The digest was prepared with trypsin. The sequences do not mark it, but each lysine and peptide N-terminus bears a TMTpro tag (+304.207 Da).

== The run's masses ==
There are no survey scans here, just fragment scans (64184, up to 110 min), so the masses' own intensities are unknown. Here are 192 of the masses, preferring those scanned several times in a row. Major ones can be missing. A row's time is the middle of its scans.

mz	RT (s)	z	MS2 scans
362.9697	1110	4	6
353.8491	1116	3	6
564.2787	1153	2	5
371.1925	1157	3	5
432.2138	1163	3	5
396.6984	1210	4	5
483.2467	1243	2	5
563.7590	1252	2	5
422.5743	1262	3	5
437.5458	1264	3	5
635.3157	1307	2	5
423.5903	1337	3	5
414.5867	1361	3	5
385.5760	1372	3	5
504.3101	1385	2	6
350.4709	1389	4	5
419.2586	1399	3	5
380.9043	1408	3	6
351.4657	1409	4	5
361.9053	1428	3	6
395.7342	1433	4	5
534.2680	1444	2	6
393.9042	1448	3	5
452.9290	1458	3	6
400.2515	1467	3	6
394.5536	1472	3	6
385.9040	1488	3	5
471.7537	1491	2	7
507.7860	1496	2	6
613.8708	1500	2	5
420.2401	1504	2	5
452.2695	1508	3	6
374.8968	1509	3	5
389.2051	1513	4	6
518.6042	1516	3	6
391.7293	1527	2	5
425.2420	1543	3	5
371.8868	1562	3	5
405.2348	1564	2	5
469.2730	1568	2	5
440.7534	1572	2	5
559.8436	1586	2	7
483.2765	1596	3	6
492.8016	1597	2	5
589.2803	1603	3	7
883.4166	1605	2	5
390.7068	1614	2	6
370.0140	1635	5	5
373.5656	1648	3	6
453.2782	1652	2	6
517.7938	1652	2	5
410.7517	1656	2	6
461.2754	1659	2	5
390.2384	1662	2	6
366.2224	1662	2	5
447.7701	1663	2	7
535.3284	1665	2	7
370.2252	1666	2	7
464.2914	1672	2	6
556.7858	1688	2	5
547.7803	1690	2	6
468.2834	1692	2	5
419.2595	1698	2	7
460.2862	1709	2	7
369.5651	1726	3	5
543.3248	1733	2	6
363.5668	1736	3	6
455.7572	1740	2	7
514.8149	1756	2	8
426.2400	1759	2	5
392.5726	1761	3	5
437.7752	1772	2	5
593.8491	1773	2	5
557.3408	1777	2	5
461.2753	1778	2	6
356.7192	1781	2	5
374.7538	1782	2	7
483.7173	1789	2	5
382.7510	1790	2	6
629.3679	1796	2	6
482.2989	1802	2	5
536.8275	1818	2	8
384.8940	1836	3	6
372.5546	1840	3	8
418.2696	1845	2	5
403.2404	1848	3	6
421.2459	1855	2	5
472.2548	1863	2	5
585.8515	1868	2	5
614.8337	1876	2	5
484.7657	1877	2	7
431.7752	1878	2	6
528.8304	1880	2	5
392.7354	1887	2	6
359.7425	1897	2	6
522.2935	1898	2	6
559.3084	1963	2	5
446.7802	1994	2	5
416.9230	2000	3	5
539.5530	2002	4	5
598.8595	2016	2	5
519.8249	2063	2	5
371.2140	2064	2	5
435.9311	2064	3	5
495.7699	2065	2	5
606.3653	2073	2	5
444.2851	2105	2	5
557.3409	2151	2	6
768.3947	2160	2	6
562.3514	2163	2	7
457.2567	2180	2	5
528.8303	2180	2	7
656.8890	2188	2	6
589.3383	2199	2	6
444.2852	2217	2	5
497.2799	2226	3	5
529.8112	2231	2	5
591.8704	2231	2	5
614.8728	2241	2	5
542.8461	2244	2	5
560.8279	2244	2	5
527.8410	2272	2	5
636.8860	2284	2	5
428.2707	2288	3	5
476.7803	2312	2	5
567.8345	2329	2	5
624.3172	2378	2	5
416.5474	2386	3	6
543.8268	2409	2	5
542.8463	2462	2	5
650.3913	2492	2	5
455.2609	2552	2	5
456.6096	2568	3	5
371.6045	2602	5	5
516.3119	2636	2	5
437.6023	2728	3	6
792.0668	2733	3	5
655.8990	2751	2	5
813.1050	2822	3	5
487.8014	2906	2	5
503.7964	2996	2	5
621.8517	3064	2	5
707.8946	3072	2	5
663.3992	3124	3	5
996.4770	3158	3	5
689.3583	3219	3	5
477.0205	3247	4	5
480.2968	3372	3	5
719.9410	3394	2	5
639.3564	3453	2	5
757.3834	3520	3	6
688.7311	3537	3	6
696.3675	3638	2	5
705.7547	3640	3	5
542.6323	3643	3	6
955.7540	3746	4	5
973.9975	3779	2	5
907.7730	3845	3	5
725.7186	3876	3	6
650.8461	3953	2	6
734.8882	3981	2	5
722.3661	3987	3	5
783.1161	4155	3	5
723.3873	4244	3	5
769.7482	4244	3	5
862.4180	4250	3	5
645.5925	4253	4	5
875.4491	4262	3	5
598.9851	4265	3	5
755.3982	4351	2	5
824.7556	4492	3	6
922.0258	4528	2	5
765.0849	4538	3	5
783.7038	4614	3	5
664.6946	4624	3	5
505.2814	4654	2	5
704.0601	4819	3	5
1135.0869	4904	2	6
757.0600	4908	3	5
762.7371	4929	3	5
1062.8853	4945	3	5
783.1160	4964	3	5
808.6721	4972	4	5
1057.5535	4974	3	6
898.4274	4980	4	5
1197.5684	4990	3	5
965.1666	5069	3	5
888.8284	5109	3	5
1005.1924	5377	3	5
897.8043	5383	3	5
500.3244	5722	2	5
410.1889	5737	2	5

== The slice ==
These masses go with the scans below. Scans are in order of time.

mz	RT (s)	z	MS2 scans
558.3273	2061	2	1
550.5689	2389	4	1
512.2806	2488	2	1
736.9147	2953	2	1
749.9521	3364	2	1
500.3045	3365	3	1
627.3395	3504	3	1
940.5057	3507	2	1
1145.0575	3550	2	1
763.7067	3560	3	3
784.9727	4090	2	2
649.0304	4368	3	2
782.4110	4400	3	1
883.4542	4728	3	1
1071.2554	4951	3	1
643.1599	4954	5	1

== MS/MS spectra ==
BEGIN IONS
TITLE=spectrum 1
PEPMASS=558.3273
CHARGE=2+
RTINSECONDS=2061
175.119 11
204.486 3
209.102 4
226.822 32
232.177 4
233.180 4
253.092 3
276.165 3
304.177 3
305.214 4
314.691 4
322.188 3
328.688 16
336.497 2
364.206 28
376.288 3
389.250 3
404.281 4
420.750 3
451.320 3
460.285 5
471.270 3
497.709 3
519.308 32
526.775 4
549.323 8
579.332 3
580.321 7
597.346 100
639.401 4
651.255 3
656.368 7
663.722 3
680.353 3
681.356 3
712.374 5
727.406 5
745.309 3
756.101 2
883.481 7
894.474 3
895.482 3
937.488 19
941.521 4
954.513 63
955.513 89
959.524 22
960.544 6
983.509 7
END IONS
Likeliest peptide: VDHALTR
Reliability: confident
Competing matches: none
Annotated peaks: y1 at 175.119, internal-HA at 209.102, internal-DH at 253.092, y2 at 276.165, tag ion at 305.214, internal-HAL at 322.188, b4 2+ at 364.206, a1 at 376.288, y3 at 389.250, b1 at 404.281, b5 2+ at 420.750, y4 at 460.285, b6 2+ at 471.270, b2 at 519.308, precursor-H2O 2+ at 549.323, y5-H2O at 579.332, y5-NH3 at 580.321, y5 at 597.346, b3 at 656.368, y6 at 712.374, b4 at 727.406

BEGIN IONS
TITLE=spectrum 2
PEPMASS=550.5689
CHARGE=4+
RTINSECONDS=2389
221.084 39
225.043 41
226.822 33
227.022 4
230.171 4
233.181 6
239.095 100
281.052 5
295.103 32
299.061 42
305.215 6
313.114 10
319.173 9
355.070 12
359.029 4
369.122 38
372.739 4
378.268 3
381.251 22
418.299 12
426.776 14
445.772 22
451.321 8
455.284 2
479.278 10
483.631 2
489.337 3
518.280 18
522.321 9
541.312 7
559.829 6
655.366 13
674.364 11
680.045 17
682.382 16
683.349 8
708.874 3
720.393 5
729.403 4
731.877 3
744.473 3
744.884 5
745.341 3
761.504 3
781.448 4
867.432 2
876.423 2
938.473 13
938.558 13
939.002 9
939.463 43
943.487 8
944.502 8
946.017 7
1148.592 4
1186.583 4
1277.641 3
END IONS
Likeliest peptide: KN[+0.9840]GGDIDEPGKR
Reliability: likely
Competing matches: none
Annotated peaks: tag ion at 305.215, y4-NH3 2+ at 372.739, y4 2+ at 381.251, b2 2+ at 426.776, y5 2+ at 445.772, b3 2+ at 455.284, b5 2+ at 541.312, y7 2+ at 559.829, b7 2+ at 655.366, y10 2+ at 674.364, y11 2+ at 731.877, y4-NH3 at 744.473

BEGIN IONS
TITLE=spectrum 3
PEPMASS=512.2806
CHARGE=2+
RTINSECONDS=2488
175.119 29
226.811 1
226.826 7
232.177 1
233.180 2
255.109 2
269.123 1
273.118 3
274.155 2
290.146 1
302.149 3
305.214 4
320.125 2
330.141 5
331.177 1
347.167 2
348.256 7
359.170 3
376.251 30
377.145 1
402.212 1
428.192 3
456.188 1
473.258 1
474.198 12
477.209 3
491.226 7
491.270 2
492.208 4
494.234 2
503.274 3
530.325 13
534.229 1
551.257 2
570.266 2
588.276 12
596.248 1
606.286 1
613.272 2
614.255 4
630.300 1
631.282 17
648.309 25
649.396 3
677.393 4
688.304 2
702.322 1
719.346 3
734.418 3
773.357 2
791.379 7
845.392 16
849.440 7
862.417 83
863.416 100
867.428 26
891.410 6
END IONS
Likeliest peptide: APGFGDR
Reliability: confident
Competing matches: none
Annotated peaks: y1 at 175.119, y2-NH3 at 273.118, y2 at 290.146, internal-PGF at 302.149, tag ion at 305.214, internal-FGD at 320.125, y3-NH3 at 330.141, y3 at 347.167, a1 at 348.256, internal-PGFG at 359.170, b1 at 376.251, internal-GFGD at 377.145, internal-PGFGD at 474.198, y4-NH3 at 477.209, y4 at 494.234, precursor-H2O 2+ at 503.274, b3 at 530.325, y5-NH3 at 534.229, y5 at 551.257, y6-H2O at 630.300, y6-NH3 at 631.282, y6 at 648.309, a4 at 649.396, b4 at 677.393, b5 at 734.418, b6 at 849.440

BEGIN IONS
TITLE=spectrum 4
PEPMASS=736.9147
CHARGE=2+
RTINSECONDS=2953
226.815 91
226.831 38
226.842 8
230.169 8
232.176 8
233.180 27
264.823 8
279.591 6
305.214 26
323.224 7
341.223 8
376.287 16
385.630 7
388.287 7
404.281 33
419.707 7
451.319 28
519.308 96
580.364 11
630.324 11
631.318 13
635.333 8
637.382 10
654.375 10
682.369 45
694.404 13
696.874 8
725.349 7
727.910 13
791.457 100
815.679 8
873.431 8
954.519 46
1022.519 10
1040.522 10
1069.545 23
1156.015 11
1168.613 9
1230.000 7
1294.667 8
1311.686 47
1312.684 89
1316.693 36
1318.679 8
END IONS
Likeliest peptide: VDYPGGEK
Reliability: confident
Competing matches: none
Annotated peaks: tag ion at 305.214, a1 at 376.287, b1 at 404.281, y1 at 451.319, b2 at 519.308, y2 at 580.364, y3 at 637.382, a3 at 654.375, b3 at 682.369, y4 at 694.404, precursor-H2O 2+ at 727.910, y5 at 791.457, y6 at 954.519, y7 at 1069.545

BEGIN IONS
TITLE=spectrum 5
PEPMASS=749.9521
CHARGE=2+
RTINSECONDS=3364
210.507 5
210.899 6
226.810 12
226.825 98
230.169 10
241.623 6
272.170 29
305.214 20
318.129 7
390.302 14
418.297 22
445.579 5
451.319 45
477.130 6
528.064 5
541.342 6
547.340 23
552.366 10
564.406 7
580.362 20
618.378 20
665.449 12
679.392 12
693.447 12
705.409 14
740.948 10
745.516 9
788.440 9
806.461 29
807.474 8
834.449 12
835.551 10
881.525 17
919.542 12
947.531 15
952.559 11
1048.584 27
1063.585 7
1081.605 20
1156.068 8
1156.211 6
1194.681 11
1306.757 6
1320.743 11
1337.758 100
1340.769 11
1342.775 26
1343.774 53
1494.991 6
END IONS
Likeliest peptide: IEASTIEK
Reliability: confident
Competing matches: none
Annotated peaks: tag ion at 305.214, a1 at 390.302, b1 at 418.297, y1 at 451.319, b2 at 547.340, y2 at 580.362, b3 at 618.378, y3 at 693.447, b4 at 705.409, precursor-H2O 2+ at 740.948, b5-H2O at 788.440, b5 at 806.461, y5 at 881.525, b6 at 919.542, y6 at 952.559, b7 at 1048.584, y7-H2O at 1063.585, y7 at 1081.605

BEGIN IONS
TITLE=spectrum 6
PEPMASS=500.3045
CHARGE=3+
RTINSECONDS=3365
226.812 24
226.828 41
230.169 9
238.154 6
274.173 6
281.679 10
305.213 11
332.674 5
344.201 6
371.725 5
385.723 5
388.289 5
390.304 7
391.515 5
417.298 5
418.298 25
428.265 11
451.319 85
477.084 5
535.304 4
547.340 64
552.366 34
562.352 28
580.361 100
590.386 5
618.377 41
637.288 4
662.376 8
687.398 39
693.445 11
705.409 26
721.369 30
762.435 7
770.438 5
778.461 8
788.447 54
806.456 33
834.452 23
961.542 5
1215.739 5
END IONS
The same neutral mass as scan 5, in a different charge state and at about the same time. Shared peaks include that scan's b1, b2, b3, b4, b5, y1, y2 and y3.
Likeliest peptide: IEASTIEK
Reliability: confident
Competing matches: none
Annotated peaks: y2-H2O 2+ at 281.679, tag ion at 305.213, a1 at 390.304, b1 at 418.298, y1 at 451.319, b2 at 547.340, y2-H2O at 562.352, y2 at 580.361, a3 at 590.386, b3 at 618.377, b4-H2O at 687.398, y3 at 693.445, b4 at 705.409, a5 at 778.461, b5-H2O at 788.447, b5 at 806.456

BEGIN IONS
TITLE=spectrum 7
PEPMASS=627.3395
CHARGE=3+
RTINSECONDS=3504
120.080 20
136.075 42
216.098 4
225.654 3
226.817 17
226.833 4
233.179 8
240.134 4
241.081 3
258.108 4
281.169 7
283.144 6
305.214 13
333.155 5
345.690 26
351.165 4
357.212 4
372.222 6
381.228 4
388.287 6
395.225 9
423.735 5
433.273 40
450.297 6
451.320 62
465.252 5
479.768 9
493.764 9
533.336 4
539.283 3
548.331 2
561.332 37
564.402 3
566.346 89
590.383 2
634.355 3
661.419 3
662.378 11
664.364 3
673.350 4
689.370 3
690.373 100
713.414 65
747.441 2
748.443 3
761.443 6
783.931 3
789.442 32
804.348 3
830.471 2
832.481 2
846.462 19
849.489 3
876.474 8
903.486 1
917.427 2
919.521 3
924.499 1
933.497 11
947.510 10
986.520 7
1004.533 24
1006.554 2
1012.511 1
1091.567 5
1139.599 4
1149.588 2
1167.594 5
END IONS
Likeliest peptide: QQEVGTGYFDK
Reliability: confident
Competing matches: none
Annotated peaks: imm F at 120.080, imm Y at 136.075, internal-GTG at 216.098, internal-QE at 258.108, tag ion at 305.214, y3 2+ at 357.212, b1 at 433.273, y1 at 451.320, a2 at 533.336, y2-H2O at 548.331, b2 at 561.332, y2 at 566.346, a3 at 662.378, b3-NH3 at 673.350, b3 at 690.373, y3 at 713.414, a4 at 761.443, b4 at 789.442, b5 at 846.462, y4 at 876.474, a6 at 919.521, y5 at 933.497, b6 at 947.510, b7-H2O at 986.520, b7 at 1004.533, y7 at 1091.567, a8 at 1139.599, b8-H2O at 1149.588, b8 at 1167.594

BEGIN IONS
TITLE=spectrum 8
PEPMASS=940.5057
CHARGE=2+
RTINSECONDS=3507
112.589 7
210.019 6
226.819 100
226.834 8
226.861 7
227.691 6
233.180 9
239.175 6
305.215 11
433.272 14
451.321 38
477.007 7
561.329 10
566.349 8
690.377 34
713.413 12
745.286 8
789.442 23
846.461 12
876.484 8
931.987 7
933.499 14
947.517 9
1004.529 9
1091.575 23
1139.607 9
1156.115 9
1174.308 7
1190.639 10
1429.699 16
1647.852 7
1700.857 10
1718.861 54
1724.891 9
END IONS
Same neutral mass as scan 7, in a different charge state and at about the same time. The peaks in common include scan 7's b6, b7, y1, y2, y3, y4, y5 and y7.
Likeliest peptide: QQEVGTGYFDK
Reliability: confident
Competing matches: none
Annotated peaks: tag ion at 305.215, b1 at 433.272, y1 at 451.321, b2 at 561.329, y2 at 566.349, b3 at 690.377, y3 at 713.413, b4 at 789.442, b5 at 846.461, y4 at 876.484, precursor-NH3 2+ at 931.987, y5 at 933.499, b6 at 947.517, b7 at 1004.529, y7 at 1091.575, y8 at 1190.639, b10 at 1429.699

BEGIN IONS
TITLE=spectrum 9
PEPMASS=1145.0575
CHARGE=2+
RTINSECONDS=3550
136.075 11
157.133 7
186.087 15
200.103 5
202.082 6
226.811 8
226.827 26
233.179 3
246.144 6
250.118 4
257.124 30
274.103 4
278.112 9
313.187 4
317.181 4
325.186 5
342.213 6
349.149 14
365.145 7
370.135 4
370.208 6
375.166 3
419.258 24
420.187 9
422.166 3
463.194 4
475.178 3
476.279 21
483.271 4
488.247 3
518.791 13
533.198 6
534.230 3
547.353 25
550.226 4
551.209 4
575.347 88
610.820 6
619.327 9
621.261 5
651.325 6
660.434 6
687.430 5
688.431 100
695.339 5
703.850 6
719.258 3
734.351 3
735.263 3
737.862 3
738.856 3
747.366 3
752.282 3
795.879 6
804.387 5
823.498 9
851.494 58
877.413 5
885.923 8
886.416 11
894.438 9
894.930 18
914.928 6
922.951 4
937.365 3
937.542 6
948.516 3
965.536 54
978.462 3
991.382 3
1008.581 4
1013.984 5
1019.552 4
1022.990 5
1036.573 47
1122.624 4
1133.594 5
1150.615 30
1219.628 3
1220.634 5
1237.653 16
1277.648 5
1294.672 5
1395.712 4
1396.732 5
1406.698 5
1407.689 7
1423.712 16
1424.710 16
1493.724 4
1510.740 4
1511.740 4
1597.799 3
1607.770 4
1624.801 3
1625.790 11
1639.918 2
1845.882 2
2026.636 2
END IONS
Likeliest peptide: NGVLYNANSGESNYGQAIN
Reliability: confident
Competing matches: none
Annotated peaks: imm Y at 136.075, internal-NA at 186.087, internal-QA at 200.103, internal-NS at 202.082, y2 at 246.144, internal-YN-CO at 250.118, internal-GQA at 257.124, internal-SGE at 274.103, internal-YN at 278.112, internal-QAI at 313.187, y3 at 317.181, internal-YNA at 349.149, internal-SNY at 365.145, internal-GQAI at 370.208, b1 at 419.258, internal-YGQA at 420.187, internal-SNYG at 422.166, internal-YNAN at 463.194, b2 at 476.279, a3 at 547.353, b3 at 575.347, a4 at 660.434, b4 at 688.431, a5 at 823.498, b5 at 851.494, a6 at 937.542, b6-NH3 at 948.516, b6 at 965.536, a7 at 1008.581, b7-NH3 at 1019.552, b7 at 1036.573, a8 at 1122.624, b8-NH3 at 1133.594, b8 at 1150.615, b9-H2O at 1219.628, b9 at 1237.653, b10-NH3 at 1277.648, b10 at 1294.672, a11 at 1395.712, b11 at 1423.712, b11 M+1 at 1424.710, b12-NH3 at 1493.724, b12 at 1510.740, b12 M+1 at 1511.740, b13-NH3 at 1607.770

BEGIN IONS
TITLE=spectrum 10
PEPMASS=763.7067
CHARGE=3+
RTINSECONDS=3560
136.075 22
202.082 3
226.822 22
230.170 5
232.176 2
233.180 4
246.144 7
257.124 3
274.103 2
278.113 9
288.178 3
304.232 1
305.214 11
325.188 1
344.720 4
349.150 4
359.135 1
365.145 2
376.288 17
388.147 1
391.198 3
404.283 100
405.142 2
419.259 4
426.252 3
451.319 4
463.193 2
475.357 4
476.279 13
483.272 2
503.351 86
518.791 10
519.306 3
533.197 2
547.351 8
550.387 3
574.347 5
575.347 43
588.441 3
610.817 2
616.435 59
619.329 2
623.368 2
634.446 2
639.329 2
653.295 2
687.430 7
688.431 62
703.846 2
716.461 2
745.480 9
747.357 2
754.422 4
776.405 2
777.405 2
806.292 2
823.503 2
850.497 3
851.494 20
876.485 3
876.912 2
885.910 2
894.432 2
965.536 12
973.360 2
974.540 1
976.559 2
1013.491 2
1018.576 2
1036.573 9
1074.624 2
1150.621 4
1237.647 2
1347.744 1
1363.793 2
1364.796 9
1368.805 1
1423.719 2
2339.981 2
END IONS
Same neutral mass as scan 9, in a different charge state and at about the same time. The peaks in common include that scan's b4, b5, b6, b7, b8, b9, b11 and y2.
Likeliest peptide: NGVLYNANSGESNYGQAIN
Reliability: confident
Competing matches: none
Annotated peaks: imm Y at 136.075, y2 at 246.144, internal-GQA at 257.124, internal-SGE at 274.103, tag ion at 305.214, internal-YNA at 349.150, internal-SNY at 365.145, internal-NSGE at 388.147, internal-LYN at 391.198, b1 at 419.259, internal-YNAN at 463.193, b2 at 476.279, a3 at 547.351, b3 at 575.347, b4 at 688.431, a5 at 823.503, b5 at 851.494, b6 at 965.536, b7 at 1036.573, b8 at 1150.621, b9 at 1237.647, b11 at 1423.719

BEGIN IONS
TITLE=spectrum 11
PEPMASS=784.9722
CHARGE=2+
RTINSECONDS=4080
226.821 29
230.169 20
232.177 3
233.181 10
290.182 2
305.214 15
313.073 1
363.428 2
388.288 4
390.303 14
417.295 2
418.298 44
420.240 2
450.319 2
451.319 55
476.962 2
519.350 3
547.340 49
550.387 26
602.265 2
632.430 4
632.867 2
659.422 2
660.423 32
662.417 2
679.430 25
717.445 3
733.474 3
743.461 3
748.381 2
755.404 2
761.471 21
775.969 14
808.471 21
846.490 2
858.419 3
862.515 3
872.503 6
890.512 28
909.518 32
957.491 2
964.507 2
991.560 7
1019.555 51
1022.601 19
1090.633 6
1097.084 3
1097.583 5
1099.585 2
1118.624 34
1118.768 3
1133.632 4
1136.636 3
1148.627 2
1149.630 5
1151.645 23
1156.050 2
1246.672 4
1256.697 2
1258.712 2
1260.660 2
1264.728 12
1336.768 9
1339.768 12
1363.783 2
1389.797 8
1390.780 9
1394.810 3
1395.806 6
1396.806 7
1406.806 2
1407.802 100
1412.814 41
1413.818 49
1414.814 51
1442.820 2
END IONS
Likeliest peptide: LELTEEVK
Reliability: confident
Competing matches: none
Annotated peaks: tag ion at 305.214, a1 at 390.303, b1 at 418.298, y1 at 451.319, a2 at 519.350, b2 at 547.340, y2 at 550.387, a3 at 632.430, b3 at 660.423, y3 at 679.430, a4 at 733.474, b4-H2O at 743.461, b4 at 761.471, precursor-H2O 2+ at 775.969, y4 at 808.471, a5 at 862.515, b5-H2O at 872.503, b5 at 890.512, y5 at 909.518, a6 at 991.560, b6 at 1019.555, y6 at 1022.601, a7 at 1090.633, b7 at 1118.624, y7-H2O at 1133.632, y7 at 1151.645

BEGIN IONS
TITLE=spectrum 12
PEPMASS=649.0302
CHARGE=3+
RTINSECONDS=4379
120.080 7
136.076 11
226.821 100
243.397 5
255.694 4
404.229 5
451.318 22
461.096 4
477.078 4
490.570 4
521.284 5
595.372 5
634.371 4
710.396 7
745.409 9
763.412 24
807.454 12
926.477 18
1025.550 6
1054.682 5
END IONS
Likeliest peptide: TDLEYVLPDGSK
Reliability: confident
Competing matches: none
Annotated peaks: imm Y at 136.076, y5 2+ at 404.229, y1 at 451.318, b2 at 521.284, y3 at 595.372, b3 at 634.371, y4 at 710.396, b4-H2O at 745.409, b4 at 763.412, y5 at 807.454, b5 at 926.477, b6 at 1025.550

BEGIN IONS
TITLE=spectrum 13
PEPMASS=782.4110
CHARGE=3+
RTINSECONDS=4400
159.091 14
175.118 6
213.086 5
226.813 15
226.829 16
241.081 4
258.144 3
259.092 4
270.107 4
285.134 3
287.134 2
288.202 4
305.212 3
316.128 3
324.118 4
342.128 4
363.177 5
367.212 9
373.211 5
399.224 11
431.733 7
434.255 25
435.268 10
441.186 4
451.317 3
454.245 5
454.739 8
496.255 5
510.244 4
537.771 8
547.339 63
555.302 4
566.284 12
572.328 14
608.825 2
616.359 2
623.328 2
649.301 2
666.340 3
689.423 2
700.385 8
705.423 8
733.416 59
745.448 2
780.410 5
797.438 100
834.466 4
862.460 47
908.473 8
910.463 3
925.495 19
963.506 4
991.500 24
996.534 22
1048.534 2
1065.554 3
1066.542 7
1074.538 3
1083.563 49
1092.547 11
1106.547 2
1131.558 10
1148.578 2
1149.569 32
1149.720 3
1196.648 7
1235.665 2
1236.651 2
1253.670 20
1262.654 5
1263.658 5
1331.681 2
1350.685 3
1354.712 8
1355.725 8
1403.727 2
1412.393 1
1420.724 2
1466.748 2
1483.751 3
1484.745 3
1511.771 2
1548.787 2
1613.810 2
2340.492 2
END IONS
Likeliest peptide: ELWEETGISAQPQHFIR
Reliability: confident
Competing matches: none
Annotated peaks: imm W at 159.091, y1 at 175.118, internal-EE-H2O at 241.081, internal-GIS at 258.144, internal-EE at 259.092, internal-HF at 285.134, internal-SAQ at 287.134, y2 at 288.202, tag ion at 305.212, internal-WE at 316.128, internal-PQH at 363.177, y6 2+ at 399.224, b1 at 434.255, y3 at 435.268, y7-NH3 2+ at 454.739, internal-PQHF at 510.244, b2 at 547.339, y4-NH3 at 555.302, y4 at 572.328, internal-PQHFI at 623.328, y5 at 700.385, a3 at 705.423, b3 at 733.416, y6-NH3 at 780.410, y6 at 797.438, a4 at 834.466, b4 at 862.460, y7-NH3 at 908.473, y7 at 925.495, a5 at 963.506, b5 at 991.500, y8 at 996.534, y9-H2O at 1065.554, y9-NH3 at 1066.542, b6-H2O at 1074.538, y9 at 1083.563, b6 at 1092.547, b7-H2O at 1131.558, b7 at 1149.569, y10 at 1196.648, y11-H2O at 1235.665, y11-NH3 at 1236.651, y11 at 1253.670, b8 at 1262.654, b8 M+1 at 1263.658, b9-H2O at 1331.681, y12 at 1354.712, y12 M+1 at 1355.725, b10 at 1420.724, y13 at 1483.751, y13 M+1 at 1484.745, b11 at 1548.787

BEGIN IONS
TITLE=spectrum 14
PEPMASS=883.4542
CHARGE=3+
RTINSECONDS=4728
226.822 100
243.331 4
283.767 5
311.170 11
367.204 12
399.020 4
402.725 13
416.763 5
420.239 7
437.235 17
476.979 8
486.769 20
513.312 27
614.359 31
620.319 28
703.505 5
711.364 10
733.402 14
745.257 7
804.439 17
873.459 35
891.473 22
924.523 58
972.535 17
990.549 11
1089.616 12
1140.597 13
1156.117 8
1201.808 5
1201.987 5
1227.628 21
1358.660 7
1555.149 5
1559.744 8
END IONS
Likeliest peptide: DAELASVVSNMSSEPNVTPQIR
Reliability: confident
Competing matches: none
Annotated peaks: internal-PNV at 311.170, b1 at 420.239, y4 at 513.312, y5 at 614.359, b3 at 620.319, b4 at 733.402, b5 at 804.439, b6-H2O at 873.459, b6 at 891.473, y8 at 924.523, b7-H2O at 972.535, b8 at 1089.616, y10 at 1140.597, y11 at 1227.628, y12 at 1358.660, y14 at 1559.744

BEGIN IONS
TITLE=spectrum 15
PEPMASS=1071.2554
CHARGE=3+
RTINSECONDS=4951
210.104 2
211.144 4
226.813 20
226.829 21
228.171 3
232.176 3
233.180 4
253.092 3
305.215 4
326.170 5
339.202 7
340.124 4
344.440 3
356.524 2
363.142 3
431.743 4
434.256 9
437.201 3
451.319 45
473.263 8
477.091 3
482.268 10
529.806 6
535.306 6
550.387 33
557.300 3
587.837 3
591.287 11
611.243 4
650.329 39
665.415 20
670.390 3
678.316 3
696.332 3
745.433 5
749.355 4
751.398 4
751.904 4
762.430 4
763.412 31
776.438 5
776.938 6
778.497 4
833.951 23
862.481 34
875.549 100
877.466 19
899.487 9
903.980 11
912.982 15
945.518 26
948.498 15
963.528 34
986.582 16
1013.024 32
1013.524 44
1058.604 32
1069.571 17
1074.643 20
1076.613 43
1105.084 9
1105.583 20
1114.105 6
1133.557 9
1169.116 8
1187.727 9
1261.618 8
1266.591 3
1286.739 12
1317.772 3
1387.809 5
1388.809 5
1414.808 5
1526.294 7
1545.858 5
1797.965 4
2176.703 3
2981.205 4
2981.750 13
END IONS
Likeliest peptide: ETDIVTLPIQHDSAAELAQPLDVK
Reliability: probable
Competing matches: none
Annotated peaks: internal-LP at 211.144, internal-HD at 253.092, tag ion at 305.215, internal-PLD at 326.170, internal-PIQ at 339.202, internal-HDS at 340.124, b1 at 434.256, y1 at 451.319, b2 at 535.306, y2 at 550.387, internal-PIQHD at 591.287, b3 at 650.329, y3 at 665.415, internal-PIQHDS at 678.316, b4 at 763.412, b11 2+ at 776.438, b11 2+ M+1 at 776.938, y4 at 778.497, b12 2+ at 833.951, b5 at 862.481, y5 at 875.549, b13 2+ at 877.466, y14 2+ at 899.487, b14-H2O 2+ at 903.980, b14 2+ at 912.982, b6-H2O at 945.518, b15 2+ at 948.498, b6 at 963.528, y6-NH3 at 986.582, b16 2+ at 1013.024, b16 2+ M+1 at 1013.524, b7-H2O at 1058.604, b17 2+ at 1069.571, y7 at 1074.643, b7 at 1076.613, b18 2+ at 1105.084, b18 2+ M+1 at 1105.583, b19 2+ at 1169.116, y8 at 1187.727, b9 at 1286.739, y10 at 1387.809, y10 M+1 at 1388.809, b10 at 1414.808, y14 at 1797.965

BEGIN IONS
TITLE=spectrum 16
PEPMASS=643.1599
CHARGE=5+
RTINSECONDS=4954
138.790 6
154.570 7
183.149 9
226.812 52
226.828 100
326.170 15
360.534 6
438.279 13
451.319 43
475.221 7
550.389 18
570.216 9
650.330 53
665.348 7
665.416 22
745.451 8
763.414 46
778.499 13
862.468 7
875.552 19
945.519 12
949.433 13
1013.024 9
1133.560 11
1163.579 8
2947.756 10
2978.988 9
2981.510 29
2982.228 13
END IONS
Same neutral mass as scan 15, at another charge and at about the same time. The peaks in common include scan 15's b3, b4, b16 2+, y1, y2, y3, y4 and y5.
Likeliest peptide: ETDIVTLPIQHDSAAELAQPLDVK
Reliability: probable
Competing matches: none
Annotated peaks: internal-PLD at 326.170, y5 2+ at 438.279, y1 at 451.319, y2 at 550.389, b3 at 650.330, y3 at 665.416, b4 at 763.414, y4 at 778.499, y5 at 875.552, b6-H2O at 945.519, b16 2+ at 1013.024

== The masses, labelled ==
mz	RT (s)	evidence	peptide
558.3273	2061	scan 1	VDHALTR
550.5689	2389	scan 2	KN[+0.9840]GGDIDEPGKR (uncertain)
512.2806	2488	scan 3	APGFGDR
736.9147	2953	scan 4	VDYPGGEK
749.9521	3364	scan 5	IEASTIEK
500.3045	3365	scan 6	IEASTIEK
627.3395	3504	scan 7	QQEVGTGYFDK
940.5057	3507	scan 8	QQEVGTGYFDK
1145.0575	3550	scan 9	NGVLYNANSGESNYGQAIN
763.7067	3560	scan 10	NGVLYNANSGESNYGQAIN
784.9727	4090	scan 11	LELTEEVK
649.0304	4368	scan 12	TDLEYVLPDGSK
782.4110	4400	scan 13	ELWEETGISAQPQHFIR
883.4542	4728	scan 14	DAELASVVSNMSSEPNVTPQIR
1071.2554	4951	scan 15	ETDIVTLPIQHDSAAELAQPLDVK
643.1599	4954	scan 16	ETDIVTLPIQHDSAAELAQPLDVK